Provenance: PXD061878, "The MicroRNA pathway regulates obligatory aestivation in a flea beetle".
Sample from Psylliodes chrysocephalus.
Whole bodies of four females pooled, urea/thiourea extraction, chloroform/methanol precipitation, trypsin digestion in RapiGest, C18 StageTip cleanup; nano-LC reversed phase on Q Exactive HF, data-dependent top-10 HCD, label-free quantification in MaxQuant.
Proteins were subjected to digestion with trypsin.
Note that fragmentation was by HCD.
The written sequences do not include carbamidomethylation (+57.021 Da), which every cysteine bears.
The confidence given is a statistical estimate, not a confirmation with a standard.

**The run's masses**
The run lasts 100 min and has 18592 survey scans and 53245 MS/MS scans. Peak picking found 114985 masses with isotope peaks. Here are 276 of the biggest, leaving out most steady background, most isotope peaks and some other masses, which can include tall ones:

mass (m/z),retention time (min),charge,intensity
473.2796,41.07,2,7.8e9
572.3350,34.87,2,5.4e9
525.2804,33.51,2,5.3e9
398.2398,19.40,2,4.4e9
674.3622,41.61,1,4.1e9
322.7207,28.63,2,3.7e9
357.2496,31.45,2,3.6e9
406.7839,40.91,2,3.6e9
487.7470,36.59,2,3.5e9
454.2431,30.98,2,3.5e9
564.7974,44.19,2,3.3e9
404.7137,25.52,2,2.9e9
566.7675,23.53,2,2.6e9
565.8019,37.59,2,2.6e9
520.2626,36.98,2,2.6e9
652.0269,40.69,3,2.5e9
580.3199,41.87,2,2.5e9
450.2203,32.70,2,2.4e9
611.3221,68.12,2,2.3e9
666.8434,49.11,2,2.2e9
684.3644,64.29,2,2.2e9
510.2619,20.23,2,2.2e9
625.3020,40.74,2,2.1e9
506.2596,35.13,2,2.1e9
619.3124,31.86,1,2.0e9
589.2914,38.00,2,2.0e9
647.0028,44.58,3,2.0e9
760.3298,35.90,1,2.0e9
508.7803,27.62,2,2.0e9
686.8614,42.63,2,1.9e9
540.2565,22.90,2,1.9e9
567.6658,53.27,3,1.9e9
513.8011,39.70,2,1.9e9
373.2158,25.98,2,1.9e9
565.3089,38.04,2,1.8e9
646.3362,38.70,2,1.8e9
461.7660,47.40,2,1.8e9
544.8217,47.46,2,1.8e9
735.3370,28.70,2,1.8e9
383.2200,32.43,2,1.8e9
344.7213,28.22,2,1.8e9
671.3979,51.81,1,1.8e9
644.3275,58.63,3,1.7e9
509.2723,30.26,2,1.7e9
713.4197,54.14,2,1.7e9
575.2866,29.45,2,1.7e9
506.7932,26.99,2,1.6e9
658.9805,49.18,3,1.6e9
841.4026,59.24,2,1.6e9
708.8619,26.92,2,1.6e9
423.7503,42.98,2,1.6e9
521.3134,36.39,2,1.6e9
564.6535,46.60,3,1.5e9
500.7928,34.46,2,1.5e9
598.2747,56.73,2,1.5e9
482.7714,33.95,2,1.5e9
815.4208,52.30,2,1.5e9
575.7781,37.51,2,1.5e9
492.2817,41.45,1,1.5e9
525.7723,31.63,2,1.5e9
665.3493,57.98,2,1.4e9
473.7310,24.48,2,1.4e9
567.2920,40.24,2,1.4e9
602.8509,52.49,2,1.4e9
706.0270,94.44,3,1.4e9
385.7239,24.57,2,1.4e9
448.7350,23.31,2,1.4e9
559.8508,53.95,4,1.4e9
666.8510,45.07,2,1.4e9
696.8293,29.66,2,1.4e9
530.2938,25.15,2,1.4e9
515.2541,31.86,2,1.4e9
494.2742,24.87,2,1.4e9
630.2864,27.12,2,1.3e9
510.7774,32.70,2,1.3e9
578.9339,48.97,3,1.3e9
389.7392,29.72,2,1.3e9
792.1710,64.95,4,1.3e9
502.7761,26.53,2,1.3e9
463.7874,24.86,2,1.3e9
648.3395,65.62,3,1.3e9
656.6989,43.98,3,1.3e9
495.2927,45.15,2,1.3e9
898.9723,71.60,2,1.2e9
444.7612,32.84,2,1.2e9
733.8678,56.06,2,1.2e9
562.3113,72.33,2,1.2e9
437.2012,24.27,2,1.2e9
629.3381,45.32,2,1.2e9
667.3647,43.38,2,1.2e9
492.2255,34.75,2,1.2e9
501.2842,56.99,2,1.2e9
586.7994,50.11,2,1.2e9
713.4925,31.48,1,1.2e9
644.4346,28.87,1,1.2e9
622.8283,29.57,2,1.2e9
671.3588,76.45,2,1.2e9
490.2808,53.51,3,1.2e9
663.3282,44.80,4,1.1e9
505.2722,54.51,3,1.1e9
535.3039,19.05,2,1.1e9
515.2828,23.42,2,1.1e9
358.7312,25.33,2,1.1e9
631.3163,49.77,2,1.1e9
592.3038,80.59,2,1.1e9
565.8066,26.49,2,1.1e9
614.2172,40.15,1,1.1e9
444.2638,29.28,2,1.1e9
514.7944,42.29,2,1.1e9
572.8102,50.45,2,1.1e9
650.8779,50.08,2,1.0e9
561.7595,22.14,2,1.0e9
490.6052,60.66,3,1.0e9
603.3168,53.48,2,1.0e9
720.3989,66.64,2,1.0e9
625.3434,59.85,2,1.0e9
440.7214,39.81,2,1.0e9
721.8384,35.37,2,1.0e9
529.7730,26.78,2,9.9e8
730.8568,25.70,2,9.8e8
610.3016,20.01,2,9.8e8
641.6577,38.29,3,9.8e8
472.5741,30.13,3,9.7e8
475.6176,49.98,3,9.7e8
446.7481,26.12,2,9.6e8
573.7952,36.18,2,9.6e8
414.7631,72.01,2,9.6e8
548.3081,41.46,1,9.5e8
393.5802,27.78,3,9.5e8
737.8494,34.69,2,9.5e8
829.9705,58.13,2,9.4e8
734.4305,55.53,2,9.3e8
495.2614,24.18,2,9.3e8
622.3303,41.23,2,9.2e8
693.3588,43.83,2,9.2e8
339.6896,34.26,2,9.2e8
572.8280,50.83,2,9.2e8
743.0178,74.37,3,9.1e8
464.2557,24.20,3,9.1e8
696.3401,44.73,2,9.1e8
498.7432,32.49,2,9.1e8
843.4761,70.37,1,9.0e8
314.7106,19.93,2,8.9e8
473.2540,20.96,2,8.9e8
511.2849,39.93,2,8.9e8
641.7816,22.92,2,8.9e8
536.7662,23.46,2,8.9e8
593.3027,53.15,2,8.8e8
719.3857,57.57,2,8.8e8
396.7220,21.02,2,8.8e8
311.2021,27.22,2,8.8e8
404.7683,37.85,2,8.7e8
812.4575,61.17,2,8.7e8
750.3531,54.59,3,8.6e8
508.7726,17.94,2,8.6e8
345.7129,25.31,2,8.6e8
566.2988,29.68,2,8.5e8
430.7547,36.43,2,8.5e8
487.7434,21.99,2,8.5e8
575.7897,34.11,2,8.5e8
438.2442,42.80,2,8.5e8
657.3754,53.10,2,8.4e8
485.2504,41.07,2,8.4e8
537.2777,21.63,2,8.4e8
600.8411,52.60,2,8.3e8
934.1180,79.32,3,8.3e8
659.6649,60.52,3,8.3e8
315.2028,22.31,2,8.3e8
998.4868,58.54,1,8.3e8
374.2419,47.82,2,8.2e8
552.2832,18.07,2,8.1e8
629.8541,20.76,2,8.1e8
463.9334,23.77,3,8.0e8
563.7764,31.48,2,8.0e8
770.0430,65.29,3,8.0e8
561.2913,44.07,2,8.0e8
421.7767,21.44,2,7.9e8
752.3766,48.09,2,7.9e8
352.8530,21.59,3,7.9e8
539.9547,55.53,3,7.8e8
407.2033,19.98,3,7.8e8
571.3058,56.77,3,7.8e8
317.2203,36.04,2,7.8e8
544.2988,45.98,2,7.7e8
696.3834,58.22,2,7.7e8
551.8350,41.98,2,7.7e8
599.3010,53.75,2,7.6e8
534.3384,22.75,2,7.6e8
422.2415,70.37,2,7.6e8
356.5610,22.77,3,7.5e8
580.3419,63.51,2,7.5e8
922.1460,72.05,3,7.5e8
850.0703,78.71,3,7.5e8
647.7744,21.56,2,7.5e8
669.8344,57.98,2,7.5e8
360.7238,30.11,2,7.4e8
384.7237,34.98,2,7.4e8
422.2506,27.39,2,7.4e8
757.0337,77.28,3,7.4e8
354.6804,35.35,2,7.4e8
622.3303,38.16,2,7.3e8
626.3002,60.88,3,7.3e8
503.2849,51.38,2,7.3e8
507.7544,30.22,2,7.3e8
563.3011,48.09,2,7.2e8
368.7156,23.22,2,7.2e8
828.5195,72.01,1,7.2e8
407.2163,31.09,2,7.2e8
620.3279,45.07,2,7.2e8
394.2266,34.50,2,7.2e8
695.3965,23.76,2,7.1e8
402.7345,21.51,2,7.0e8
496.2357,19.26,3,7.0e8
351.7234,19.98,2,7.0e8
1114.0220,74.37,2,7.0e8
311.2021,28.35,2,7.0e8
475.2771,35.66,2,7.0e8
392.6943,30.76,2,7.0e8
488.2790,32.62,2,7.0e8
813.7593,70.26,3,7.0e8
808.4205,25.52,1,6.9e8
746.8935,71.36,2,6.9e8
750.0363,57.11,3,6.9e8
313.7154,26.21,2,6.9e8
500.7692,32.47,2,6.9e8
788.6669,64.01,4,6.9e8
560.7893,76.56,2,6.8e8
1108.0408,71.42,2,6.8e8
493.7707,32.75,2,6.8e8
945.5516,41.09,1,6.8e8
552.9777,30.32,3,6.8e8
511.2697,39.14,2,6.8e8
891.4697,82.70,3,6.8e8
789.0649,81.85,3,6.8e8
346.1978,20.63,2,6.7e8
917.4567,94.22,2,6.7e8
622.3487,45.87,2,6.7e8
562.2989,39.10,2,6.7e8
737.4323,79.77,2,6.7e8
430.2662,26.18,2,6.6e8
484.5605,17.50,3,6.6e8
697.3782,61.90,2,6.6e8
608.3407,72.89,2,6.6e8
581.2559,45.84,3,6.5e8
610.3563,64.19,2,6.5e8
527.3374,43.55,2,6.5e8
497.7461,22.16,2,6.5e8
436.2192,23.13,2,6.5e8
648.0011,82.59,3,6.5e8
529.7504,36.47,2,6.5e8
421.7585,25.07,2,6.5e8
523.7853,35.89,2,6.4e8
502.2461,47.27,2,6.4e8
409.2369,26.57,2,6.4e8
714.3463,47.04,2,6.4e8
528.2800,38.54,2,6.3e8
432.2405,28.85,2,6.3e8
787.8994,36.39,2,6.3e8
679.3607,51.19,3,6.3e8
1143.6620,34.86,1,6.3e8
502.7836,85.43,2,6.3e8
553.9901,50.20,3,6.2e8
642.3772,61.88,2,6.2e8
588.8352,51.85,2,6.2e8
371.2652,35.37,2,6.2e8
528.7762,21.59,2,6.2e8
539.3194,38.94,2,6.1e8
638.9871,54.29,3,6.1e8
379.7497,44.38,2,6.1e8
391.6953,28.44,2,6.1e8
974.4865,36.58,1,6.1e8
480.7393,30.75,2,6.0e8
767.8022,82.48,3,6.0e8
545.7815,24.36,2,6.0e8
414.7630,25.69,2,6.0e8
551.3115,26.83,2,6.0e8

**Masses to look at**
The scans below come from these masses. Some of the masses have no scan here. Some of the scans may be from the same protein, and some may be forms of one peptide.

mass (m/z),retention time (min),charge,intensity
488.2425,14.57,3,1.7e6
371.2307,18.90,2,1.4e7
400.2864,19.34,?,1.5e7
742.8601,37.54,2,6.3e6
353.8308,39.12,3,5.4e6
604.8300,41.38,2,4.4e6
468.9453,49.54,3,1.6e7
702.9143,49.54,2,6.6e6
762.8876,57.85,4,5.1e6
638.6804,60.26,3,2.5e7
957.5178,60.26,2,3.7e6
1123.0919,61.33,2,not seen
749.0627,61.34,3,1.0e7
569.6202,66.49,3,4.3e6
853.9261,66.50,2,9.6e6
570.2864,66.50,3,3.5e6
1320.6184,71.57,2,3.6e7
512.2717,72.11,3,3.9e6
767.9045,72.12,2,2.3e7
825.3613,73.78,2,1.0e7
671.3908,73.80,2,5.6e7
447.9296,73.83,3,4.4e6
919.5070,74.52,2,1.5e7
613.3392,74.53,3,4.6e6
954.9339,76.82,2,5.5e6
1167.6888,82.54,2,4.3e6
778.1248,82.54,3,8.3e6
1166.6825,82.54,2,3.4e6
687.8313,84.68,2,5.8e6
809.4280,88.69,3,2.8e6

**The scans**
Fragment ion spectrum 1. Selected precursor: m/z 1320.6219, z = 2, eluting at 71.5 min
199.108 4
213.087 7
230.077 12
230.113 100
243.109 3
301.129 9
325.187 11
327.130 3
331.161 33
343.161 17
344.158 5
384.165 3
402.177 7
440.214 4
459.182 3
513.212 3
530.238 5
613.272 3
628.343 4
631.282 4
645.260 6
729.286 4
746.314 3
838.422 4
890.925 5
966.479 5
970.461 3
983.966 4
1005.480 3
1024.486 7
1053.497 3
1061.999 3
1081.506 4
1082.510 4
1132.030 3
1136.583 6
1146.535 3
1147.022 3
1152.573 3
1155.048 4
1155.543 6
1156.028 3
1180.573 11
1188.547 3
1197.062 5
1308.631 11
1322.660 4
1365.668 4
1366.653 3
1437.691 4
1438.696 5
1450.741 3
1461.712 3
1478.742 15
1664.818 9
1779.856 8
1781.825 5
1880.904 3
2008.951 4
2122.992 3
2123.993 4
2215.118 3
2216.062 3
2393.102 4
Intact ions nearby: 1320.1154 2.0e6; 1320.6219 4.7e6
Interpreted peaks: -
Hits: unknown

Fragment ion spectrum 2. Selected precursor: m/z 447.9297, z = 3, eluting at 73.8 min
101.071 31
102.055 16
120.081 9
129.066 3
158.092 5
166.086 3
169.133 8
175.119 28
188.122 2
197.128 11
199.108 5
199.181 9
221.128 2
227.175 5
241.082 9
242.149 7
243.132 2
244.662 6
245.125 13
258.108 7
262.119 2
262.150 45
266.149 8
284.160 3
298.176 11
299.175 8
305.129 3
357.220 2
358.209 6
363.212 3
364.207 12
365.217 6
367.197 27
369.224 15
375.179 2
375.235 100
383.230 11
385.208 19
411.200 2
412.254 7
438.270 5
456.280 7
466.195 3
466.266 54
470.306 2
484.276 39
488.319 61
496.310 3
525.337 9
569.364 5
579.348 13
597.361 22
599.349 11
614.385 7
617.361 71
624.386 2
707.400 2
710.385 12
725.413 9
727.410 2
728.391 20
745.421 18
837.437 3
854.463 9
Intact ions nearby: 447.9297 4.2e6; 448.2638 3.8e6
Interpreted peaks: 175.119 -> y1 +R | 262.150 -> y2 +S | 375.235 -> y3 +L | 188.122 -> y3++ | 488.319 -> y4 +L | 244.662 -> y4++ | 617.361 -> y5 +E | 745.421 -> y6 +Q | 199.108 -> b2 +TP | 298.176 -> b3 +V | 385.208 -> b4 +S | 484.276 -> b5 +V | 597.361 -> b6 +L | 725.413 -> b7 +Q | 854.463 -> b8 +E | 158.092 -> y1-NH3 | 245.125 -> y2-NH3 | 357.220 -> y3-H2O | 358.209 -> y3-NH3 | 470.306 -> y4-H2O | 599.349 -> y5-H2O | 727.410 -> y6-H2O | 728.391 -> y6-NH3 | 364.207 -> y6-H2O++ | 367.197 -> b4-H2O | 466.266 -> b5-H2O | 579.348 -> b6-H2O | 837.437 -> b8-NH3 | 456.280 -> a5 | 569.364 -> a6 | 169.133 -> internal PV-CO | 197.128 -> internal PV | 199.181 -> internal LL-CO | 227.175 -> internal LL | 242.149 -> internal LQ | 243.132 -> internal EL | 258.108 -> internal QE | 266.149 -> internal PVS-H2O | 284.160 -> internal PVS | 383.230 -> internal PVSV | 496.310 -> internal PVSVL | 101.071 -> Imm-Q | 102.055 -> Imm-E
Hits: {"TPVSVLQELLSR": "99%"}
From: DRBM domain-containing protein (PSYICH_LOCUS886, A0A9P0G787)

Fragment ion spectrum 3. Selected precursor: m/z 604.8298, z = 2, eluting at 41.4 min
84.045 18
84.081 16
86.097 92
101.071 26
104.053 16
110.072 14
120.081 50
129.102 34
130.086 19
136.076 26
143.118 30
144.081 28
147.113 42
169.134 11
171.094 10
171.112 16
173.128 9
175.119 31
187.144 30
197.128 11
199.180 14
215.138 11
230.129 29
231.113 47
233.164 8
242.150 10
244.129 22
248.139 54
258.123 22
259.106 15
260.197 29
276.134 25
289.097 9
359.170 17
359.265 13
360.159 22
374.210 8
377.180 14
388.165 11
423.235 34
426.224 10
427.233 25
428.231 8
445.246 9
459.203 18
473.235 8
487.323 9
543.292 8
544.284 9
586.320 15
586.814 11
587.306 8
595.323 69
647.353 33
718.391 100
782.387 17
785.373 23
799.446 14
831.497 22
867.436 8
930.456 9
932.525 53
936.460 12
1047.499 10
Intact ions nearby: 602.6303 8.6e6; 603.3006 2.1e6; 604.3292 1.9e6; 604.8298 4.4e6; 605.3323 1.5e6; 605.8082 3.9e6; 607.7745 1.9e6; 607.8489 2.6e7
Interpreted peaks: 147.113 -> y1 +K | 260.197 -> y2 +L | 359.265 -> y3 +V | 487.323 -> y4 +Q | 647.353 -> y5 +C | 718.391 -> y6 +A | 932.525 -> y8 +TI | 276.134 -> b2 +QF | 377.180 -> b3 +T | 129.102 -> y1-H2O | 130.086 -> y1-NH3 | 258.123 -> b2-H2O | 259.106 -> b2-NH3 | 359.170 -> b3-H2O | 360.159 -> b3-NH3 | 473.235 -> b4-NH3 | 543.292 -> b5-H2O | 930.456 -> b8-H2O | 101.071 -> a1 | 248.139 -> a2 | 595.323 -> precursor-H2O++ | 187.144 -> internal TI-CO | 197.128 -> internal TI-H2O | 215.138 -> internal TI | 289.097 -> internal CQ | 388.165 -> internal CQV | 459.203 -> internal ACQV | 84.045 -> Imm-Q-NH3 | 84.081 -> Imm-K-NH3 | 86.097 -> Imm-L/I | 120.081 -> Imm-F
Hits: {"QFTIACQVLK isolated at M+1": "99%"}
From: DRBM domain-containing protein (PSYICH_LOCUS886, A0A9P0G787)

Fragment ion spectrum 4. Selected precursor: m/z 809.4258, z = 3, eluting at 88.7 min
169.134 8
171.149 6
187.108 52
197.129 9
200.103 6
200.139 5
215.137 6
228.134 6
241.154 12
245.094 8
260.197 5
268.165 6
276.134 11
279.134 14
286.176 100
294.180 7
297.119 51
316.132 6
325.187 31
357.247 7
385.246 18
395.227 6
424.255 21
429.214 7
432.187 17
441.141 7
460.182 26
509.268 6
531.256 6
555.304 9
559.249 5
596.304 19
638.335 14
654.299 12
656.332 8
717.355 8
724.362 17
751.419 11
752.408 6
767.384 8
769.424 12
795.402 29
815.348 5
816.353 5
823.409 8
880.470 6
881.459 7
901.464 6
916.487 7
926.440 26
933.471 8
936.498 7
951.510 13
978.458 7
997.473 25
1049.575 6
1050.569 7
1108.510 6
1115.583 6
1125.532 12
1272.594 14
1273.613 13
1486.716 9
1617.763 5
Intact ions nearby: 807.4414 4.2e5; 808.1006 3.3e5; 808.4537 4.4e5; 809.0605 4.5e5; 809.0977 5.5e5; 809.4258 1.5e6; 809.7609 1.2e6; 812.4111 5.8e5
Interpreted peaks: 294.180 -> y2 +FK | 395.227 -> y3 +T | 509.268 -> y4 +N | 596.304 -> y5 +S | 724.362 -> y6 +Q | 795.402 -> y7 +A | 926.440 -> y8 +M | 997.473 -> y9 +A | 1125.532 -> y10 +Q | 1272.594 -> y11 +F | 1486.716 -> y13 +TL | 1617.763 -> y14 +M | 187.108 -> b2 +SV | 286.176 -> b3 +V | 385.246 -> b4 +V | 1108.510 -> y10-NH3 | 268.165 -> b3-H2O | 357.247 -> a4 | 169.134 -> internal VP-CO | 197.129 -> internal VP | 200.103 -> internal QA | 200.139 -> internal VQ-CO | 215.137 -> internal TL | 228.134 -> internal VQ | 276.134 -> internal FQ | 325.187 -> internal PVQ | 424.255 -> internal VPVQ
Hits: {"SVVVPVQVMTLFQAMAQSNTFK isolated at M+1": "98%"}
From: MPN domain-containing protein (PSYICH_LOCUS2320, A0A9P0G6D7)

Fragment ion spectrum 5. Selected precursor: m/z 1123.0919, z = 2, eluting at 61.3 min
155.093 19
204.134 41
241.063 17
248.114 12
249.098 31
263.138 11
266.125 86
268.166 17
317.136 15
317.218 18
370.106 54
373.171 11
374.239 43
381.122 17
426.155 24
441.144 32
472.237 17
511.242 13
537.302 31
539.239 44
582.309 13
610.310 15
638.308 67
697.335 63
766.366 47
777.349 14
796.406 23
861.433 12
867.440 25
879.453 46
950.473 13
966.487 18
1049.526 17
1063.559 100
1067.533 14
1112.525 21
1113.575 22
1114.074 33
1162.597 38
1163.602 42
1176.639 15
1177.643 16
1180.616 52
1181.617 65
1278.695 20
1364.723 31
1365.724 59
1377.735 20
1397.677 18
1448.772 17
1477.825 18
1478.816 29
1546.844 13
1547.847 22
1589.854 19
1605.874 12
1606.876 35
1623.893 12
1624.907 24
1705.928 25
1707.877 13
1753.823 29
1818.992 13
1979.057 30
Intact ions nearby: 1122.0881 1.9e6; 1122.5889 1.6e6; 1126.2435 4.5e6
Interpreted peaks: 204.134 -> y2 +GK | 317.218 -> y3 +I | 374.239 -> y4 +G | 537.302 -> y5 +Y | 697.335 -> y6 +C | 796.406 -> y7 +V | 867.440 -> y8 +A | 1063.559 -> y10 +PV | 1176.639 -> y11 +L | 1364.723 -> y13 +ST | 1605.874 -> y15 +QL | 266.125 -> b2 +HQ | 426.155 -> b3 +C | 539.239 -> b4 +L | 638.308 -> b5 +V | 766.366 -> b6 +Q | 879.453 -> b7 +L | 966.487 -> b8 +S | 1067.533 -> b9 +T | 1180.616 -> b10 +L | 1546.844 -> b14 | 248.114 -> b2-H2O | 249.098 -> b2-NH3 | 861.433 -> b7-H2O | 1049.526 -> b9-H2O | 1162.597 -> b10-H2O | 511.242 -> a4 | 610.310 -> a5 | 1113.575 -> precursor-NH3++ | 268.166 -> internal PVA | 381.122 -> internal CYG | 1114.074 -> precursor-NH3++ iso1 | 1163.602 -> b10-H2O iso1 | 1177.643 -> y11 iso1 | 1181.617 -> b10 iso1 | 1365.724 -> y13 iso1 | 1547.847 -> b14 iso1 | 1606.876 -> y15 iso1
Hits: {"HQCLVQLSTLPVAVCYGIGK isolated at M+2": "99%"}
From: DRBM domain-containing protein (PSYICH_LOCUS886, A0A9P0G787)

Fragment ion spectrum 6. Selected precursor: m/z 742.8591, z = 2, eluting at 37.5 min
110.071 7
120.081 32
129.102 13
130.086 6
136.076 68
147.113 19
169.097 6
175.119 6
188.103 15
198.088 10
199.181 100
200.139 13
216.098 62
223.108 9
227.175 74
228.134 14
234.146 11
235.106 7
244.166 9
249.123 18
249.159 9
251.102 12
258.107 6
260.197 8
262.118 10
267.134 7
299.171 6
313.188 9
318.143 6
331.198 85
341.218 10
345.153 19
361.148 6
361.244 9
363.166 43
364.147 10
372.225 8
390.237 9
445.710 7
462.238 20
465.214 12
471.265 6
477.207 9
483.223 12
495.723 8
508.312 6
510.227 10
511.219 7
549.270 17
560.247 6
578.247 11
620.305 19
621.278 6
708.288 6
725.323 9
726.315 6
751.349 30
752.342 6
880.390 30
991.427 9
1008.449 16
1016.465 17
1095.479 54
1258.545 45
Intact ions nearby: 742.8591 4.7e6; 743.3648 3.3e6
Interpreted peaks: 147.113 -> y1 +K | 234.146 -> y2 +S | 331.198 -> y3 +P | 462.238 -> y4 +M | 549.270 -> y5 +S | 620.305 -> y6 +A | 751.349 -> y7 +M | 880.390 -> y8 +E | 1008.449 -> y9 +Q | 1095.479 -> y10 +S | 1258.545 -> y11 +Y | 227.175 -> b2 +LL | 390.237 -> b3 +Y | 129.102 -> y1-H2O | 130.086 -> y1-NH3 | 313.188 -> y3-H2O | 991.427 -> y9-NH3 | 495.723 -> y9-H2O++ | 372.225 -> b3-H2O | 199.181 -> a2 | 188.103 -> internal SQ-CO | 198.088 -> internal SQ-H2O | 216.098 -> internal SQ | 223.108 -> internal YS-CO | 251.102 -> internal YS | 258.107 -> internal QE | 136.076 -> Imm-Y
Hits: {"LLYSQEMASMPSK": "99%"}
From: DRBM domain-containing protein (PSYICH_LOCUS886, A0A9P0G787)

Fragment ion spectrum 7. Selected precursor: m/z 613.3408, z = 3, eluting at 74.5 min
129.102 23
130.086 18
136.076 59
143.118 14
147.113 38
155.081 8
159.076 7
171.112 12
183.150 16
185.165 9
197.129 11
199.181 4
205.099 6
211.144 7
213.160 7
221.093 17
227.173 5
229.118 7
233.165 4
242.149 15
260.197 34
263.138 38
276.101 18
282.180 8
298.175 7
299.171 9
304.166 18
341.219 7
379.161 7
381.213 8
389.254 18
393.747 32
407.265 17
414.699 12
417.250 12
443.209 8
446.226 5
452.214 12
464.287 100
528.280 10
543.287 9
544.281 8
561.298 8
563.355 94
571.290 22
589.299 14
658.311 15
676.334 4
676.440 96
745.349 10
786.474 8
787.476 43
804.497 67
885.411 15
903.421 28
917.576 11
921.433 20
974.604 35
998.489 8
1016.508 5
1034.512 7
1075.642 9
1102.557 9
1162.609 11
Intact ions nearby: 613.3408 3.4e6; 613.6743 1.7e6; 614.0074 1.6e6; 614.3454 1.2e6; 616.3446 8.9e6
Interpreted peaks: 147.113 -> y1 +K | 260.197 -> y2 +I | 407.265 -> y3 +F | 464.287 -> y4 +G | 563.355 -> y5 +V | 282.180 -> y5++ | 676.440 -> y6 +L | 804.497 -> y7 +Q | 917.576 -> y8 +L | 974.604 -> y9 +G | 1075.642 -> y10 +T | 221.093 -> b2 +YG | 379.161 -> b4 +TG | 589.299 -> b6 +PL | 676.334 -> b7 +S | 921.433 -> b10 +STG | 1034.512 -> b11 +L | 129.102 -> y1-H2O | 130.086 -> y1-NH3 | 389.254 -> y3-H2O | 787.476 -> y7-NH3 | 571.290 -> b6-H2O | 745.349 -> b8-H2O | 903.421 -> b10-H2O | 1016.508 -> b11-H2O | 143.118 -> internal GL-CO | 155.081 -> internal GP | 159.076 -> internal GT | 171.112 -> internal GL | 183.150 -> internal PL-CO | 185.165 -> internal LV-CO | 205.099 -> internal GF | 211.144 -> internal PL | 213.160 -> internal LV | 242.149 -> internal LQ | 298.175 -> internal PLS | 299.171 -> internal GLQ | 304.166 -> internal VGF | 341.219 -> internal QLV | 417.250 -> internal LVGF | 136.076 -> Imm-Y
Hits: {"YGTGPLSSTGLQLVGFIK": "99%"}
From: Glucose-methanol-choline oxidoreductase N-terminal domain-containing protein (PSYICH_LOCUS8376, A0A9P0CWK8)

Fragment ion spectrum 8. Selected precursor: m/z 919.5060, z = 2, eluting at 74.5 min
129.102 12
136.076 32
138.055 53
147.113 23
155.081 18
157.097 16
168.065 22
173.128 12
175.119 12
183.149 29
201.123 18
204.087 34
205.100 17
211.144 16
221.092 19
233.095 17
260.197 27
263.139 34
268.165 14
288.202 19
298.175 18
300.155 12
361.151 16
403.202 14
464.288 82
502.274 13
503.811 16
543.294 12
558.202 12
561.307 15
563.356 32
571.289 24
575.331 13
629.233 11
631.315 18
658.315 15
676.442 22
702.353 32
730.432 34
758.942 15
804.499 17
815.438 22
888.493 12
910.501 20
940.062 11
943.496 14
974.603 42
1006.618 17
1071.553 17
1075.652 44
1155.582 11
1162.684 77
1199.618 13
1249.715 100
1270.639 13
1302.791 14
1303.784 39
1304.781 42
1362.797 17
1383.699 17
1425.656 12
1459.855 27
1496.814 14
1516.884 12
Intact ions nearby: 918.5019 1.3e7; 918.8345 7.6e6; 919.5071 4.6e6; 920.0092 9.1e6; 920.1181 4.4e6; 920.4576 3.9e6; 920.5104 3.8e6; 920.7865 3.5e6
The same neutral mass as scan 7, in a different charge state and at about the same time. Recurring here: scan 7's y1, y2, y4, y5, y6, y7, y9 and y10.
Interpreted peaks: 147.113 -> y1 +K | 260.197 -> y2 +I | 464.288 -> y4 +GF | 563.356 -> y5 +V | 676.442 -> y6 +L | 804.499 -> y7 +Q | 974.603 -> y9 +GL | 1075.652 -> y10 +T | 1162.684 -> y11 +S | 1249.715 -> y12 +S | 1362.797 -> y13 +L | 1459.855 -> y14 +P | 730.432 -> y14++ | 1516.884 -> y15 +G | 758.942 -> y15++ | 221.092 -> b2 +YG | 129.102 -> y1-H2O | 361.151 -> b4-H2O | 571.289 -> b6-H2O | 658.315 -> b7-H2O | 910.501 -> precursor-H2O++ | 155.081 -> internal GP | 157.097 -> internal VG | 173.128 -> internal LS-CO | 183.149 -> internal PL-CO | 201.123 -> internal LS | 211.144 -> internal PL | 268.165 -> internal GPL | 298.175 -> internal PLS | 136.076 -> Imm-Y
Hits: {"YGTGPLSSTGLQLVGFIK": "99%"}
From: Glucose-methanol-choline oxidoreductase N-terminal domain-containing protein (PSYICH_LOCUS8376, A0A9P0CWK8)

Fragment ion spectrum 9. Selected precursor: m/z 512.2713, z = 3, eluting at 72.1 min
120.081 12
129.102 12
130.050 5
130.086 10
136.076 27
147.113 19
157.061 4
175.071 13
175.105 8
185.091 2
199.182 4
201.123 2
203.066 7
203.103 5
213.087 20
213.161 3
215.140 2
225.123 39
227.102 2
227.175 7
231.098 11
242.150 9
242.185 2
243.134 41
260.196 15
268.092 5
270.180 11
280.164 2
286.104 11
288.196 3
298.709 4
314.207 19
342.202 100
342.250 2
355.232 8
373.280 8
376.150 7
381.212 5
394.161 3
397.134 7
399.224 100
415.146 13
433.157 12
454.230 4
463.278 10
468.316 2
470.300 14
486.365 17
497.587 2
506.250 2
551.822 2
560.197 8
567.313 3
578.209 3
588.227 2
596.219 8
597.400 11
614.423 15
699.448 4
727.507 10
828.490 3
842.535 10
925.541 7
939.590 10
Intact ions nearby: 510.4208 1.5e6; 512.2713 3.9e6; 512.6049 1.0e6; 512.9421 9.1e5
Interpreted peaks: 147.113 -> y1 +K | 260.196 -> y2 +I | 373.280 -> y3 +L | 486.365 -> y4 +L | 614.423 -> y5 +Q | 727.507 -> y6 +I | 842.535 -> y7 +D | 939.590 -> y8 +P | 470.300 -> y8++ | 203.066 -> b2 +DS | 433.157 -> b4 +TE | 596.219 -> b5 +Y | 129.102 -> y1-H2O | 130.086 -> y1-NH3 | 242.185 -> y2-H2O | 597.400 -> y5-NH3 | 286.104 -> b3-H2O | 415.146 -> b4-H2O | 578.209 -> b5-H2O | 175.071 -> a2 | 355.232 -> internal IQL | 376.150 -> internal YPD | 394.161 -> internal TEY | 454.230 -> internal PDIQ | 468.316 -> internal IQLL | 567.313 -> internal PDIQL | 136.076 -> Imm-Y
Hits: {"DSTEYPDIQLLIK": "99%"}
From: Glucose-methanol-choline oxidoreductase N-terminal domain-containing protein (PSYICH_LOCUS8376, A0A9P0CWK8)

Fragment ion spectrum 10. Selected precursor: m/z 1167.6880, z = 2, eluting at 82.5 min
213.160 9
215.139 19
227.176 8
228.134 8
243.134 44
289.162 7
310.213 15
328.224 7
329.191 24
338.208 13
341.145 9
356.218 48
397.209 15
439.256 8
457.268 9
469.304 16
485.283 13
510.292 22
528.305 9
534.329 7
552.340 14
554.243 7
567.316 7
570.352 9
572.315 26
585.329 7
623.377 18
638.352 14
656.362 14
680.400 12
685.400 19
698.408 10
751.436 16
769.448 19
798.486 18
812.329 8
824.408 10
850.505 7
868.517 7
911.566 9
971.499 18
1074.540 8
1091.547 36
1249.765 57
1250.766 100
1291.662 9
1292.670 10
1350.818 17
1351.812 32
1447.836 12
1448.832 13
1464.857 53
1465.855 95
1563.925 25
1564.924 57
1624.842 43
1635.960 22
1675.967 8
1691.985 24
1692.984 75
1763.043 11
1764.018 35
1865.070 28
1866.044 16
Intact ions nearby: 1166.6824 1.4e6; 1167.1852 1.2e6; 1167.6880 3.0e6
Interpreted peaks: 329.191 -> y3 +GPR | 485.283 -> y5 +GV | 572.315 -> y6 +S | 685.400 -> y7 +L | 798.486 -> y8 +L | 911.566 -> y9 +L | 1249.765 -> y12 +PQL | 1350.818 -> y13 +T | 1464.857 -> y14 +N | 1563.925 -> y15 +V | 1691.985 -> y17 +GA | 243.134 -> b2 +EI | 356.218 -> b3 +I | 469.304 -> b4 +L | 570.352 -> b5 +T | 698.408 -> b7 +AG | 769.448 -> b8 +A | 868.517 -> b9 +V | 1447.836 -> y14-NH3 | 338.208 -> b3-H2O | 552.340 -> b5-H2O | 623.377 -> b6-H2O | 680.400 -> b7-H2O | 751.436 -> b8-H2O | 850.505 -> b9-H2O | 215.139 -> a2 | 328.224 -> a3 | 227.176 -> internal II | 228.134 -> internal GAV | 1250.766 -> y12 iso1 | 1351.812 -> y13 iso1 | 1448.832 -> y14-NH3 iso1 | 1465.855 -> y14 iso1 | 1564.924 -> y15 iso1 | 1692.984 -> y17 iso1
Hits: {"EIILTAGAVNTPQLLLLSGVGPR isolated at M+2": "80%", "EIILTAGAVN[Deamidated]TPQLLLLSGVGPR isolated at M+1": "20%"}
Either deamidation, or the instrument picked a heavier isotope.
From: Glucose-methanol-choline oxidoreductase N-terminal domain-containing protein (PSYICH_LOCUS8376, A0A9P0CWK8)

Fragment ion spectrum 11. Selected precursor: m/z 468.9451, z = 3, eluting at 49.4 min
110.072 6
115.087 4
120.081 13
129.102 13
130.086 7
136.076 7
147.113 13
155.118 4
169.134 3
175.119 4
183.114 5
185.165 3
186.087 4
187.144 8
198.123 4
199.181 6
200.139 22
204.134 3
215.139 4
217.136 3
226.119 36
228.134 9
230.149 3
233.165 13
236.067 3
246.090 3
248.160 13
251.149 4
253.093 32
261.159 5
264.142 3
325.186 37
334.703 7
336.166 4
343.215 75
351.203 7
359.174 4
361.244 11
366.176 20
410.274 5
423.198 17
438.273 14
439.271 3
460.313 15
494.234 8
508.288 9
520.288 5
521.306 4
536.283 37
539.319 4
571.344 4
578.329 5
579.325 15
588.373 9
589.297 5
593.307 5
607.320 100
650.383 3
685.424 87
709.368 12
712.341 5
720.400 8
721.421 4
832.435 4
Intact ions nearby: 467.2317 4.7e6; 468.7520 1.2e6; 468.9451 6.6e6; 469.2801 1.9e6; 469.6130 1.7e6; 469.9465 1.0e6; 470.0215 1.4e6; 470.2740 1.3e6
Interpreted peaks: 147.113 -> y1 +K | 248.160 -> y2 +T | 361.244 -> y3 +I | 460.313 -> y4 +V | 588.373 -> y5 +Q | 685.424 -> y6 +P | 343.215 -> y6++ | 253.093 -> b2 +DH | 366.176 -> b3 +I | 423.198 -> b4 +G | 536.283 -> b5 +L | 607.320 -> b6 +A | 720.400 -> b7 +I | 129.102 -> y1-H2O | 130.086 -> y1-NH3 | 230.149 -> y2-H2O | 571.344 -> y5-NH3 | 334.703 -> y6-NH3++ | 508.288 -> a5 | 579.325 -> a6 | 187.144 -> internal IT-CO | 198.123 -> internal PQ-CO | 200.139 -> internal QV-CO | 215.139 -> internal IT | 226.119 -> internal PQ | 228.134 -> internal QV | 251.149 -> internal HI | 325.186 -> internal PQV | 438.273 -> internal IPQV | 539.319 -> internal PQVIT | 110.072 -> Imm-H
Hits: {"DHIGLAIPQVITK": "99%"}
From: Glucose-methanol-choline oxidoreductase N-terminal domain-containing protein (PSYICH_LOCUS8376, A0A9P0CWK8)

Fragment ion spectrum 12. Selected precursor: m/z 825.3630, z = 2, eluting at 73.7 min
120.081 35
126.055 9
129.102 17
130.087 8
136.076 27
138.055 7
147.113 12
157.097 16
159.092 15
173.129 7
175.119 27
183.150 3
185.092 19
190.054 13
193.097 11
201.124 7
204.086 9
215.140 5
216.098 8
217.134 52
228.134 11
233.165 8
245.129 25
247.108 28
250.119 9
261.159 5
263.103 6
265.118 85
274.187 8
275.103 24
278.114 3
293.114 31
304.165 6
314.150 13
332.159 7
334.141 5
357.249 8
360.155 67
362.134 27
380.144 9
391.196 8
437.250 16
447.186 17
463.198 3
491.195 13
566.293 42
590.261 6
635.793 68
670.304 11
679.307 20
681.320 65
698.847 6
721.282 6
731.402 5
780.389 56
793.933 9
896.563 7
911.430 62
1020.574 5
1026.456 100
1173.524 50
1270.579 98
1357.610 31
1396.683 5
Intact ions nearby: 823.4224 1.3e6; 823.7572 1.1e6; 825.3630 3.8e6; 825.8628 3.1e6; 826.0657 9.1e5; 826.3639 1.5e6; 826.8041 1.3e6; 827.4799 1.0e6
Interpreted peaks: 175.119 -> y1 +R | 274.187 -> y2 +V | 437.250 -> y3 +Y | 566.293 -> y4 +E | 681.320 -> y5 +D | 780.389 -> y6 +V | 911.430 -> y7 +M | 1026.456 -> y8 +D | 1173.524 -> y9 +F | 1270.579 -> y10 +P | 635.793 -> y10++ | 1357.610 -> y11 +S | 679.307 -> y11++ | 293.114 -> b2 +EY | 380.144 -> b3 +S | 670.304 -> y11-H2O++ | 275.103 -> b2-H2O | 362.134 -> b3-H2O | 721.282 -> b6-H2O | 265.118 -> a2 | 157.097 -> internal SP-CO | 185.092 -> internal SP | 217.134 -> internal PF-CO | 245.129 -> internal PF | 263.103 -> internal FD | 314.150 -> internal SPF-H2O | 332.159 -> internal SPF | 360.155 -> internal PFD | 447.186 -> internal SPFD | 491.195 -> internal PFDM | 590.261 -> internal PFDMV | 120.081 -> Imm-F | 136.076 -> Imm-Y
Hits: {"EYSPFDMVDEYVR": "99%"}
From: Glucose-methanol-choline oxidoreductase N-terminal domain-containing protein (PSYICH_LOCUS8376, A0A9P0CWK8)

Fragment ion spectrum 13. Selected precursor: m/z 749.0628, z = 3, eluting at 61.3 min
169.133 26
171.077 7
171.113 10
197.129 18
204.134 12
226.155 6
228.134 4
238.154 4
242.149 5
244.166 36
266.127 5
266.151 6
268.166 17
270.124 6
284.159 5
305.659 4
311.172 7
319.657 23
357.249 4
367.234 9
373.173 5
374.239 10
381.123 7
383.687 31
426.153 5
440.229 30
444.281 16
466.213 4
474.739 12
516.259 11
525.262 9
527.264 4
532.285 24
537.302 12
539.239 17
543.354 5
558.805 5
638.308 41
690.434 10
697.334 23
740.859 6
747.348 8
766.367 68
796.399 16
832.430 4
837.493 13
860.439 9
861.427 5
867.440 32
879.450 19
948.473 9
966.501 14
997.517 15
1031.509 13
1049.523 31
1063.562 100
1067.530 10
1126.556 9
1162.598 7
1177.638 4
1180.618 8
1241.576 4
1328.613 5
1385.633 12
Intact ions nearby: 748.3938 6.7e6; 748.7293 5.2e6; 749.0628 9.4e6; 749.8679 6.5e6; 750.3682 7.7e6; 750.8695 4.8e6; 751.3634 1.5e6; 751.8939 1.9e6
Interpreted peaks: 204.134 -> y2 +GK | 374.239 -> y4 +GI | 537.302 -> y5 +Y | 697.334 -> y6 +C | 796.399 -> y7 +V | 867.440 -> y8 +A | 1063.562 -> y10 +PV | 532.285 -> y10++ | 266.127 -> b2 +HQ | 426.153 -> b3 +C | 539.239 -> b4 +L | 270.124 -> b4++ | 638.308 -> b5 +V | 319.657 -> b5++ | 766.367 -> b6 +Q | 383.687 -> b6++ | 879.450 -> b7 +L | 440.229 -> b7++ | 1067.530 -> b9 +ST | 1180.618 -> b10 +L | 948.473 -> b8-H2O | 474.739 -> b8-H2O++ | 1049.523 -> b9-H2O | 525.262 -> b9-H2O++ | 1162.598 -> b10-H2O | 169.133 -> internal PV-CO | 171.113 -> internal VA | 197.129 -> internal PV | 228.134 -> internal VQ | 242.149 -> internal QL | 268.166 -> internal PVA | 367.234 -> internal PVAV | 381.123 -> internal CYG | 527.264 -> internal PVAVC
Hits: {"HQCLVQLSTLPVAVCYGIGK isolated at M+2": "99%"}
From: DRBM domain-containing protein (PSYICH_LOCUS886, A0A9P0G787)

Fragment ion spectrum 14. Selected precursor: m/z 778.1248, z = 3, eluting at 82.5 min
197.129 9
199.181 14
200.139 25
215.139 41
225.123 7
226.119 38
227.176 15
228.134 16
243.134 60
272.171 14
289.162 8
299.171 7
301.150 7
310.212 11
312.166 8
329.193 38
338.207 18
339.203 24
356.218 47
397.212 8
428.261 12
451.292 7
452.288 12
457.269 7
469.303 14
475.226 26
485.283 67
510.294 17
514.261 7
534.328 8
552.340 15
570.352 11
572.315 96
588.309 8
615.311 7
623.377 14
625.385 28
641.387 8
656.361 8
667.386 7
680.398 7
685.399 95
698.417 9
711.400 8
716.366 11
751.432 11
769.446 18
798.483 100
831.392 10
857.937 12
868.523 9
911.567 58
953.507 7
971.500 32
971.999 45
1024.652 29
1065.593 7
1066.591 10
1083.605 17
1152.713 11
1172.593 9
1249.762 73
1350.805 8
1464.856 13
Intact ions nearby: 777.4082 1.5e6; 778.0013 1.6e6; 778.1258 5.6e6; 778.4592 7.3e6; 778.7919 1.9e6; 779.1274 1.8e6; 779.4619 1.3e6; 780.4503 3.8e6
Interpreted peaks: 272.171 -> y2 +PR | 329.193 -> y3 +G | 428.261 -> y4 +V | 485.283 -> y5 +G | 572.315 -> y6 +S | 685.399 -> y7 +L | 798.483 -> y8 +L | 911.567 -> y9 +L | 1024.652 -> y10 +L | 1152.713 -> y11 +Q | 1249.762 -> y12 +P | 625.385 -> y12++ | 1350.805 -> y13 +T | 1464.856 -> y14 +N | 243.134 -> b2 +EI | 356.218 -> b3 +I | 469.303 -> b4 +L | 570.352 -> b5 +T | 641.387 -> b6 +A | 769.446 -> b8 +GA | 1083.605 -> b11 +VNT | 312.166 -> y3-NH3 | 667.386 -> y7-H2O | 225.123 -> b2-H2O | 338.207 -> b3-H2O | 451.292 -> b4-H2O | 552.340 -> b5-H2O | 623.377 -> b6-H2O | 680.398 -> b7-H2O | 751.432 -> b8-H2O | 1065.593 -> b11-H2O | 215.139 -> a2 | 199.181 -> internal II-CO | 226.119 -> internal PQ | 227.176 -> internal II | 228.134 -> internal GAV | 299.171 -> internal AGAV | 301.150 -> internal TAGA | 339.203 -> internal PQL | 452.288 -> internal PQLL
Hits: {"EIILTAGAVNTPQLLLLSGVGPR": "99%"}
From: Glucose-methanol-choline oxidoreductase N-terminal domain-containing protein (PSYICH_LOCUS8376, A0A9P0CWK8)

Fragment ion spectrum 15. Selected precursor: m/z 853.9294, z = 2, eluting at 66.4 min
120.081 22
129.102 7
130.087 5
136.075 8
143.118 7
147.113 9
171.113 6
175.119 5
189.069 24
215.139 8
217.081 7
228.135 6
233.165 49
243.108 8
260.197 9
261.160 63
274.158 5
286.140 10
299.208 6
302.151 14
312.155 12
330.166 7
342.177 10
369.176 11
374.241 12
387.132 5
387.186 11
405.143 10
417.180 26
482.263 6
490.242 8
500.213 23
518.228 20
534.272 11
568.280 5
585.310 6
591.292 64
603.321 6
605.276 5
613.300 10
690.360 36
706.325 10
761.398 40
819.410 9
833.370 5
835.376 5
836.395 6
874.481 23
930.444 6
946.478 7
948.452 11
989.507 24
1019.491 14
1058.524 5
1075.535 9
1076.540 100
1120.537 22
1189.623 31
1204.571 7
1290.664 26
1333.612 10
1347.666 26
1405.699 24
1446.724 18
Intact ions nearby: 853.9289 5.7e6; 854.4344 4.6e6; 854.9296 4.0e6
Interpreted peaks: 147.113 -> y1 +K | 260.197 -> y2 +L | 374.241 -> y3 +N | 534.272 -> y4 +C | 591.292 -> y5 +G | 690.360 -> y6 +V | 761.398 -> y7 +A | 874.481 -> y8 +L | 989.507 -> y9 +D | 1076.540 -> y10 +S | 1189.623 -> y11 +I | 1290.664 -> y12 +T | 1405.699 -> y13 +D | 189.069 -> b2 +MG | 302.151 -> b3 +I | 417.180 -> b4 +D | 518.228 -> b5 +T | 833.370 -> b8 +ISD | 1333.612 -> b13 | 129.102 -> y1-H2O | 130.087 -> y1-NH3 | 1058.524 -> y10-H2O | 500.213 -> b5-H2O | 613.300 -> b6-H2O | 274.158 -> a3 | 143.118 -> internal GI-CO | 171.113 -> internal GI | 215.139 -> internal TI | 217.081 -> internal DT | 228.135 -> internal NL | 286.140 -> internal GID | 312.155 -> internal IDT-H2O | 330.166 -> internal IDT | 387.186 -> internal GIDT
Hits: {"MGIDTISDLAVGCNLK": "99%"}
From: Glucose-methanol-choline oxidoreductase N-terminal domain-containing protein (PSYICH_LOCUS8376, A0A9P0CWK8)

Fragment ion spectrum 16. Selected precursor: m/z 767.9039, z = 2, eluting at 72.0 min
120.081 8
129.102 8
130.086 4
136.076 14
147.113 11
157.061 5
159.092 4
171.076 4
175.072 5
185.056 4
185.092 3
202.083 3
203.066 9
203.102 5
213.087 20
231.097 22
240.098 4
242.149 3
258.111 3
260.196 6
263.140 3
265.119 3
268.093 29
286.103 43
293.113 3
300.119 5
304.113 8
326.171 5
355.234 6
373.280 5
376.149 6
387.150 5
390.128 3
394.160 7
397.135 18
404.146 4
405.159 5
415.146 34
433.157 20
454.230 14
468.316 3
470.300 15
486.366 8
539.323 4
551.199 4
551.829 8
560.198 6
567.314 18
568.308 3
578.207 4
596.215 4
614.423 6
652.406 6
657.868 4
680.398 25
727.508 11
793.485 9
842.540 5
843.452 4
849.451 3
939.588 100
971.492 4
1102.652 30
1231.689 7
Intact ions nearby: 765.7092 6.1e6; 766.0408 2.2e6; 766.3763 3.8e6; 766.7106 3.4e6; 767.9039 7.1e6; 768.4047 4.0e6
The same neutral mass as scan 9, in a different charge state and at about the same time. Shared peaks include scan 9's y2, y3, y4, y5, y6, y7, y8 and y8++.
Interpreted peaks: 147.113 -> y1 +K | 260.196 -> y2 +I | 373.280 -> y3 +L | 486.366 -> y4 +L | 614.423 -> y5 +Q | 727.508 -> y6 +I | 842.540 -> y7 +D | 939.588 -> y8 +P | 470.300 -> y8++ | 1102.652 -> y9 +Y | 551.829 -> y9++ | 1231.689 -> y10 +E | 203.066 -> b2 +DS | 304.113 -> b3 +T | 433.157 -> b4 +E | 596.215 -> b5 +Y | 129.102 -> y1-H2O | 130.086 -> y1-NH3 | 657.868 -> y11-H2O++ | 185.056 -> b2-H2O | 286.103 -> b3-H2O | 415.146 -> b4-H2O | 578.207 -> b5-H2O | 175.072 -> a2 | 405.159 -> a4 | 185.092 -> internal PD-CO | 203.102 -> internal TE-CO | 213.087 -> internal PD | 231.097 -> internal TE | 242.149 -> internal IQ | 265.119 -> internal EY-CO | 293.113 -> internal EY | 326.171 -> internal PDI | 355.234 -> internal IQL | 376.149 -> internal YPD | 394.160 -> internal TEY | 454.230 -> internal PDIQ | 468.316 -> internal IQLL | 567.314 -> internal PDIQL | 680.398 -> internal PDIQLL | 136.076 -> Imm-Y
Hits: {"DSTEYPDIQLLIK": "99%"}
From: Glucose-methanol-choline oxidoreductase N-terminal domain-containing protein (PSYICH_LOCUS8376, A0A9P0CWK8)

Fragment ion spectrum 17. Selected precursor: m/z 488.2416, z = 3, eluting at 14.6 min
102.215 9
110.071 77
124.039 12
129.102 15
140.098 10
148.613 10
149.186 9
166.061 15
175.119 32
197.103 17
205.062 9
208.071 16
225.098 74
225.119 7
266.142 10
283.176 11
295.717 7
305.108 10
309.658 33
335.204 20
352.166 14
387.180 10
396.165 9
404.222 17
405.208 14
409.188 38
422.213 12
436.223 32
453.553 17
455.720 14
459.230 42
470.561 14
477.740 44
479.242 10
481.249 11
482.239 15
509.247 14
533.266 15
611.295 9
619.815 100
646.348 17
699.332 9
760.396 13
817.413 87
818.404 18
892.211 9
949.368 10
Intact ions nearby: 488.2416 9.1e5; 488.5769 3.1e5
Interpreted peaks: 175.119 -> y1 +R | 405.208 -> y3 +TE | 533.266 -> y4 +Q | 646.348 -> y5 +L | 760.396 -> y6 +N | 817.413 -> y7 +G | 477.740 -> y8++ +H | 619.815 -> y11++ +GNL | 459.230 -> y12+++ +H | 225.098 -> b2 +SH | 396.165 -> b4 +GN | 509.247 -> b5 +L | 352.166 -> b7++ +HG | 409.188 -> b8++ +N | 611.295 -> y11-NH3++ | 197.103 -> a2 | 481.249 -> a5 | 482.239 -> precursor-H2O+++ | 422.213 -> internal HGNL | 110.071 -> Imm-H
Hits: {"SHGNLHGNLQTER": "99%"}
From: DRBM domain-containing protein (PSYICH_LOCUS886, A0A9P0G787)

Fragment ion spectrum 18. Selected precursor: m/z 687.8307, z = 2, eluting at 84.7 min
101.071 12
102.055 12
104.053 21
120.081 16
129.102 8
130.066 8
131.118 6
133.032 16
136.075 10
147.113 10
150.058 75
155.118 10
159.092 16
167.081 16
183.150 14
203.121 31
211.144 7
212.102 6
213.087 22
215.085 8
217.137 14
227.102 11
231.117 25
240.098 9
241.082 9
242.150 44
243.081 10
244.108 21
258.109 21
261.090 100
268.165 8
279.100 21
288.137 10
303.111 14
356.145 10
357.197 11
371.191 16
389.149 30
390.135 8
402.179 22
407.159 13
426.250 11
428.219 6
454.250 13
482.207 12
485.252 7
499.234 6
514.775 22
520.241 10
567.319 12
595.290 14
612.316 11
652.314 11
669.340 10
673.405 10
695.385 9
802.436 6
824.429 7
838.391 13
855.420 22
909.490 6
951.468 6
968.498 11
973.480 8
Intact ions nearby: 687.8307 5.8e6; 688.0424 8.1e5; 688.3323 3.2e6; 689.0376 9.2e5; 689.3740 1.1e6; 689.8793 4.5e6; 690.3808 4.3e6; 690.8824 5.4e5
Interpreted peaks: 150.058 -> y1 +M | 279.100 -> y2 +E | 407.159 -> y3 +Q | 520.241 -> y4 +L | 973.480 -> y8 | 231.117 -> b2 +VM | 288.137 -> b3 +G | 402.179 -> b4 +N | 499.234 -> b5 +P | 612.316 -> b6 +I | 669.340 -> b7 +G | 855.420 -> b8 +W | 968.498 -> b9 +L | 261.090 -> y2-H2O | 389.149 -> y3-H2O | 390.135 -> y3-NH3 | 482.207 -> b5-NH3 | 595.290 -> b6-NH3 | 652.314 -> b7-NH3 | 838.391 -> b8-NH3 | 951.468 -> b9-NH3 | 203.121 -> a2 | 183.150 -> internal PI-CO | 211.144 -> internal PI | 212.102 -> internal NP | 240.098 -> internal QE-H2O | 242.150 -> internal LQ | 244.108 -> internal GW | 258.109 -> internal QE | 268.165 -> internal PIG | 303.111 -> internal MGN | 371.191 -> internal LQE | 485.252 -> internal GWLQ | 695.385 -> internal PIGWLQ | 101.071 -> Imm-Q | 102.055 -> Imm-E | 104.053 -> Imm-M | 159.092 -> Imm-W
Hits: {"VMGNPIGWLQEM": "99%"}
From: DRBM domain-containing protein (PSYICH_LOCUS886, A0A9P0G787)

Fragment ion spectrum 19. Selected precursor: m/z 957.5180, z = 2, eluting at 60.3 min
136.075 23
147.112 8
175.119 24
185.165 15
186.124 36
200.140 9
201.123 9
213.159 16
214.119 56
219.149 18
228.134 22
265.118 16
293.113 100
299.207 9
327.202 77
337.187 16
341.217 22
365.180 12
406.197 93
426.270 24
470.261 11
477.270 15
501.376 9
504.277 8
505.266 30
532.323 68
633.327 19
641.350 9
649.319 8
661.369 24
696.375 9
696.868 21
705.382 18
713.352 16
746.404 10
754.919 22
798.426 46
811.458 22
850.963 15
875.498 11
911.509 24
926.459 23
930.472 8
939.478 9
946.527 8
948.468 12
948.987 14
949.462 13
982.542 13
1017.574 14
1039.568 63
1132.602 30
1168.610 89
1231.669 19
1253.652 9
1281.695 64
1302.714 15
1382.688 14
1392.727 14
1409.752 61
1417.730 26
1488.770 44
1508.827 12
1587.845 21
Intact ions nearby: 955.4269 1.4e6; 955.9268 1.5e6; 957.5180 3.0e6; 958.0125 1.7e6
Interpreted peaks: 175.119 -> y1 +R | 532.323 -> y4 +PIF | 661.369 -> y5 +E | 798.426 -> y6 +H | 911.509 -> y7 +I | 982.542 -> y8 +A | 1039.568 -> y9 +G | 1168.610 -> y10 +E | 1281.695 -> y11 +I | 641.350 -> y11++ | 1409.752 -> y12 +Q | 705.382 -> y12++ | 1508.827 -> y13 +V | 754.919 -> y13++ | 811.458 -> y14++ +L | 293.113 -> b2 +YE | 406.197 -> b3 +L | 505.266 -> b4 +V | 633.327 -> b5 +Q | 746.404 -> b6 +I | 1253.652 -> b11 | 1382.688 -> b12 +E | 1392.727 -> y12-NH3 | 696.375 -> y12-H2O++ | 696.868 -> y12-NH3++ | 265.118 -> a2 | 477.270 -> a4 | 948.987 -> precursor-NH3++ | 185.165 -> internal LV-CO | 200.140 -> internal VQ-CO | 213.159 -> internal LV | 228.134 -> internal VQ | 341.217 -> internal LVQ | 470.261 -> internal ELVQ | 136.075 -> Imm-Y
Hits: {"YELVQIEGAIHEPIFR": "90%"}
From: DRBM domain-containing protein (PSYICH_LOCUS886, A0A9P0G787)

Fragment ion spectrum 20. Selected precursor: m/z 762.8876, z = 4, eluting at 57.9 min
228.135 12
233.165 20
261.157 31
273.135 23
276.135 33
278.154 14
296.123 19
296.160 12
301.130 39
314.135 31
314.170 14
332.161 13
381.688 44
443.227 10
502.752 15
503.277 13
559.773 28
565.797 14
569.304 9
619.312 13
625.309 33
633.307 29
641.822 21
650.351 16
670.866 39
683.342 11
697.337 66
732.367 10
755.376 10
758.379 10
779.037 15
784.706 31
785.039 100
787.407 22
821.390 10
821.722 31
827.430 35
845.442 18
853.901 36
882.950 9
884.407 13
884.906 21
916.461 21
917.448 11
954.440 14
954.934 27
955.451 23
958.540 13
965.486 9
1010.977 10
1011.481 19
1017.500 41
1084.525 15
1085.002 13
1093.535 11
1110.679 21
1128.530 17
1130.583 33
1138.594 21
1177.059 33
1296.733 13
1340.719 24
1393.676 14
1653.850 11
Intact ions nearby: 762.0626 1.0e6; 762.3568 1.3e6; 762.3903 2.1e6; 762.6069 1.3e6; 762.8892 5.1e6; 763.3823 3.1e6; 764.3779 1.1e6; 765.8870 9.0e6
Interpreted peaks: 261.157 -> y3 +GGK | 503.277 -> y5 +LE | 650.351 -> y6 +F | 787.407 -> y7 +H | 916.461 -> y8 +E | 1017.500 -> y9 +T | 1130.583 -> y10 +L | 565.797 -> y10++ | 1340.719 -> y12 +PI | 670.866 -> y12++ | 1653.850 -> y15 +PTD | 827.430 -> y15++ | 301.130 -> b2 +HY | 625.309 -> b6 | 381.688 -> b7++ +H | 502.752 -> b9++ +LE | 559.773 -> b10++ +N | 633.307 -> b11++ +F | 1393.676 -> b12 +Q | 697.337 -> b12++ | 853.901 -> b15++ +PTD | 882.950 -> y16-NH3++ | 273.135 -> a2 | 276.135 -> internal FQ | 296.123 -> internal PTD-H2O | 314.135 -> internal PTD
Hits: {"HYGGPIHLENFQPTDPILTEHFLEGGK isolated at M+2": "99%"}
From: Glucose-methanol-choline oxidoreductase N-terminal domain-containing protein (PSYICH_LOCUS8376, A0A9P0CWK8)

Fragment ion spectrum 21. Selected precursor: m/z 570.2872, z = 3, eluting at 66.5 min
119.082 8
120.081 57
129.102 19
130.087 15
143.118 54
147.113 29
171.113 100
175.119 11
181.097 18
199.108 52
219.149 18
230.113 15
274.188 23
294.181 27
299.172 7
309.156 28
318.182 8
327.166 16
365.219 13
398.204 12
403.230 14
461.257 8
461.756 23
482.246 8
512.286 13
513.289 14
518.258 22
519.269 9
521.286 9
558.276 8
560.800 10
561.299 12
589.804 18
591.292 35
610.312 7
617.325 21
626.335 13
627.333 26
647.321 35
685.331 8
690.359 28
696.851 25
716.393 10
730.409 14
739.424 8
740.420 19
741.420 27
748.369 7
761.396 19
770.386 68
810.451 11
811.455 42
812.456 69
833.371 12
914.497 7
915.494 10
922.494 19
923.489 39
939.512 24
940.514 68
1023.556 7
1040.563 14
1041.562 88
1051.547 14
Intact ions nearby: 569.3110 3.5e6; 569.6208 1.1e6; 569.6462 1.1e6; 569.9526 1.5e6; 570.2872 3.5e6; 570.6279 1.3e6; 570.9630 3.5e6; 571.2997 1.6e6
Interpreted peaks: 147.113 -> y1 +K | 591.292 -> y5 | 690.359 -> y6 +V | 761.396 -> y7 +A | 833.371 -> b8 | 129.102 -> y1-H2O | 130.087 -> y1-NH3
Hits: {"MGIDTISDLAVGCNLK isolated at M+2": "90%"}
From: Glucose-methanol-choline oxidoreductase N-terminal domain-containing protein (PSYICH_LOCUS8376, A0A9P0CWK8)

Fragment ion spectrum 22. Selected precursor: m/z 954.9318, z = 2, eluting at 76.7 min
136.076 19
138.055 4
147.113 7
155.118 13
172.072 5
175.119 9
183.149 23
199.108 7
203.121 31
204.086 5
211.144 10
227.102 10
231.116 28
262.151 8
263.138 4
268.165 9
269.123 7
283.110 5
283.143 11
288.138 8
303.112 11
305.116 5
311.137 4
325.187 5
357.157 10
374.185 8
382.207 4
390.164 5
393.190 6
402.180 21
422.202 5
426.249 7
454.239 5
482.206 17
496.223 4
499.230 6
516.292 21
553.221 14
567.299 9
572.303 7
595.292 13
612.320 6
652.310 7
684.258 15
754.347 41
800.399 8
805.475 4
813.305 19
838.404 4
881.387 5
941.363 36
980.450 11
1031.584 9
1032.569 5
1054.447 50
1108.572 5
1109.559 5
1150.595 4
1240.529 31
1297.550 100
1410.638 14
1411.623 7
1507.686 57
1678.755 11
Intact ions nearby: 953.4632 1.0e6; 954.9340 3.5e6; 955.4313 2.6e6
Compared with scan 18, the neutral mass is about 534.20 Da heavier. Shared peaks include scan 18's b2, b3, b4, b5 and b6. Shifted by that mass: scan 18's y1 to 684.258 (y5 here), y2 to 813.305 (y6 here), y3 to 941.363 (y7 here), y4 to 1054.447 (y8 here), y8 to 1507.686 (y12 here).
Interpreted peaks: 175.119 -> y1 +R | 262.151 -> y2 +S | 393.190 -> y3 +M | 553.221 -> y4 +C | 684.258 -> y5 +M | 813.305 -> y6 +E | 941.363 -> y7 +Q | 1054.447 -> y8 +L | 1240.529 -> y9 +W | 1297.550 -> y10 +G | 1410.638 -> y11 +I | 1507.686 -> y12 +P | 754.347 -> y12++ | 1678.755 -> y14 +GN | 231.116 -> b2 +VM | 288.138 -> b3 +G | 402.180 -> b4 +N | 499.230 -> b5 +P | 612.320 -> b6 +I | 482.206 -> b5-NH3 | 595.292 -> b6-NH3 | 652.310 -> b7-NH3 | 203.121 -> a2 | 374.185 -> a4 | 172.072 -> internal GN | 183.149 -> internal PI-CO | 211.144 -> internal PI | 268.165 -> internal PIG | 269.123 -> internal GNP | 303.112 -> internal MGN | 325.187 -> internal NPI | 382.207 -> internal GNPI
Hits: {"VMGNPIGWLQEMCMSR": "99%"}
From: DRBM domain-containing protein (PSYICH_LOCUS886, A0A9P0G787)

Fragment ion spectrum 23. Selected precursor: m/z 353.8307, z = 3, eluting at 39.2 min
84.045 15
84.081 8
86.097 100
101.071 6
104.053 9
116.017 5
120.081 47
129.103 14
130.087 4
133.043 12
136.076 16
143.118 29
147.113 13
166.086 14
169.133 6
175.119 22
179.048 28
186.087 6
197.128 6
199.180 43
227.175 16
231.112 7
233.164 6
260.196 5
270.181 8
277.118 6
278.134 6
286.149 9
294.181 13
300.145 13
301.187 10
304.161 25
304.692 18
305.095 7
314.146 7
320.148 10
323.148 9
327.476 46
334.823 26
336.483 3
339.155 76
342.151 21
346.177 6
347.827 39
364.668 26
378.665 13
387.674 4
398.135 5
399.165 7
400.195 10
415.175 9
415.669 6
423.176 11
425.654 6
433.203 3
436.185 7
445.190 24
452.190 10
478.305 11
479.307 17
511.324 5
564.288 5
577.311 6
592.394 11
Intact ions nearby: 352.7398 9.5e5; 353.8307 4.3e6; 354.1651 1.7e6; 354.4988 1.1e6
Interpreted peaks: -
Hits: not identified

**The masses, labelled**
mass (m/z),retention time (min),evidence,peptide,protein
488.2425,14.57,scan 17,SHGNLHGNLQTER,DRBM domain-containing protein (A0A9P0G787)
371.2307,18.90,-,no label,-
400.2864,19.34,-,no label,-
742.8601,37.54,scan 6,LLYSQEMASMPSK,DRBM domain-containing protein (A0A9P0G787)
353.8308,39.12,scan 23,no label,-
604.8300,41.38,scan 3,QFTIACQVLK isolated at M+1,DRBM domain-containing protein (A0A9P0G787)
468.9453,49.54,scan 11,DHIGLAIPQVITK,Glucose-methanol-choline oxidoreductase N-terminal domain-containing protein (A0A9P0CWK8)
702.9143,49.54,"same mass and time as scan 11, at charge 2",DHIGLAIPQVITK,Glucose-methanol-choline oxidoreductase N-terminal domain-containing protein (A0A9P0CWK8)
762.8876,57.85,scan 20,HYGGPIHLENFQPTDPILTEHFLEGGK isolated at M+2,Glucose-methanol-choline oxidoreductase N-terminal domain-containing protein (A0A9P0CWK8)
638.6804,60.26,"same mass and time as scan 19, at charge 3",YELVQIEGAIHEPIFR,DRBM domain-containing protein (A0A9P0G787)
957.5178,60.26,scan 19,YELVQIEGAIHEPIFR,DRBM domain-containing protein (A0A9P0G787)
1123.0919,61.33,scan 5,HQCLVQLSTLPVAVCYGIGK isolated at M+2,DRBM domain-containing protein (A0A9P0G787)
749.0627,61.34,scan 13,HQCLVQLSTLPVAVCYGIGK isolated at M+2,DRBM domain-containing protein (A0A9P0G787)
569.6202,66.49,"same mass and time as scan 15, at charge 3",MGIDTISDLAVGCNLK,Glucose-methanol-choline oxidoreductase N-terminal domain-containing protein (A0A9P0CWK8)
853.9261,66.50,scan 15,MGIDTISDLAVGCNLK,Glucose-methanol-choline oxidoreductase N-terminal domain-containing protein (A0A9P0CWK8)
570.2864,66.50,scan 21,MGIDTISDLAVGCNLK isolated at M+2,Glucose-methanol-choline oxidoreductase N-terminal domain-containing protein (A0A9P0CWK8)
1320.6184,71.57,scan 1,no label,-
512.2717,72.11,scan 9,DSTEYPDIQLLIK,Glucose-methanol-choline oxidoreductase N-terminal domain-containing protein (A0A9P0CWK8)
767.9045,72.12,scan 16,DSTEYPDIQLLIK,Glucose-methanol-choline oxidoreductase N-terminal domain-containing protein (A0A9P0CWK8)
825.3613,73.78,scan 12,EYSPFDMVDEYVR,Glucose-methanol-choline oxidoreductase N-terminal domain-containing protein (A0A9P0CWK8)
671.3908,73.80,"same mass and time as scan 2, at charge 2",TPVSVLQELLSR,DRBM domain-containing protein (A0A9P0G787)
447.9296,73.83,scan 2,TPVSVLQELLSR,DRBM domain-containing protein (A0A9P0G787)
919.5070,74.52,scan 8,YGTGPLSSTGLQLVGFIK,Glucose-methanol-choline oxidoreductase N-terminal domain-containing protein (A0A9P0CWK8)
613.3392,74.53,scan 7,YGTGPLSSTGLQLVGFIK,Glucose-methanol-choline oxidoreductase N-terminal domain-containing protein (A0A9P0CWK8)
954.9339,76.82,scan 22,VMGNPIGWLQEMCMSR,DRBM domain-containing protein (A0A9P0G787)
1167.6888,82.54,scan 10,EIILTAGAVNTPQLLLLSGVGPR isolated at M+2 (uncertain),Glucose-methanol-choline oxidoreductase N-terminal domain-containing protein (A0A9P0CWK8)
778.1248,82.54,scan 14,EIILTAGAVNTPQLLLLSGVGPR,Glucose-methanol-choline oxidoreductase N-terminal domain-containing protein (A0A9P0CWK8)
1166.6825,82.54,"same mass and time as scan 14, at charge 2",EIILTAGAVNTPQLLLLSGVGPR,Glucose-methanol-choline oxidoreductase N-terminal domain-containing protein (A0A9P0CWK8)
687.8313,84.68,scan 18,VMGNPIGWLQEM,DRBM domain-containing protein (A0A9P0G787)
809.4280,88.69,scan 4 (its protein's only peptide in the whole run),SVVVPVQVMTLFQAMAQSNTFK isolated at M+1,MPN domain-containing protein (A0A9P0G6D7) (rests on one peptide)

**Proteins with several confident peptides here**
- Scans 2, 3, 5, 6, 13, 17, 18, 19 and 22: 8 peptides of DRBM domain-containing protein (PSYICH_LOCUS886, A0A9P0G787). These scans cover residues 32-44, 53-77, 84-99, 165-180, 200-209 and 343-362 of its 385 residues.
- Scans 7, 8, 9, 10, 11, 12, 14, 15, 16, 20 and 21: 7 peptides of Glucose-methanol-choline oxidoreductase N-terminal domain-containing protein (PSYICH_LOCUS8376, A0A9P0CWK8). These scans cover residues 20-32, 210-236, 249-261, 321-343, 349-364, 486-503 and 509-521 of its 718 residues.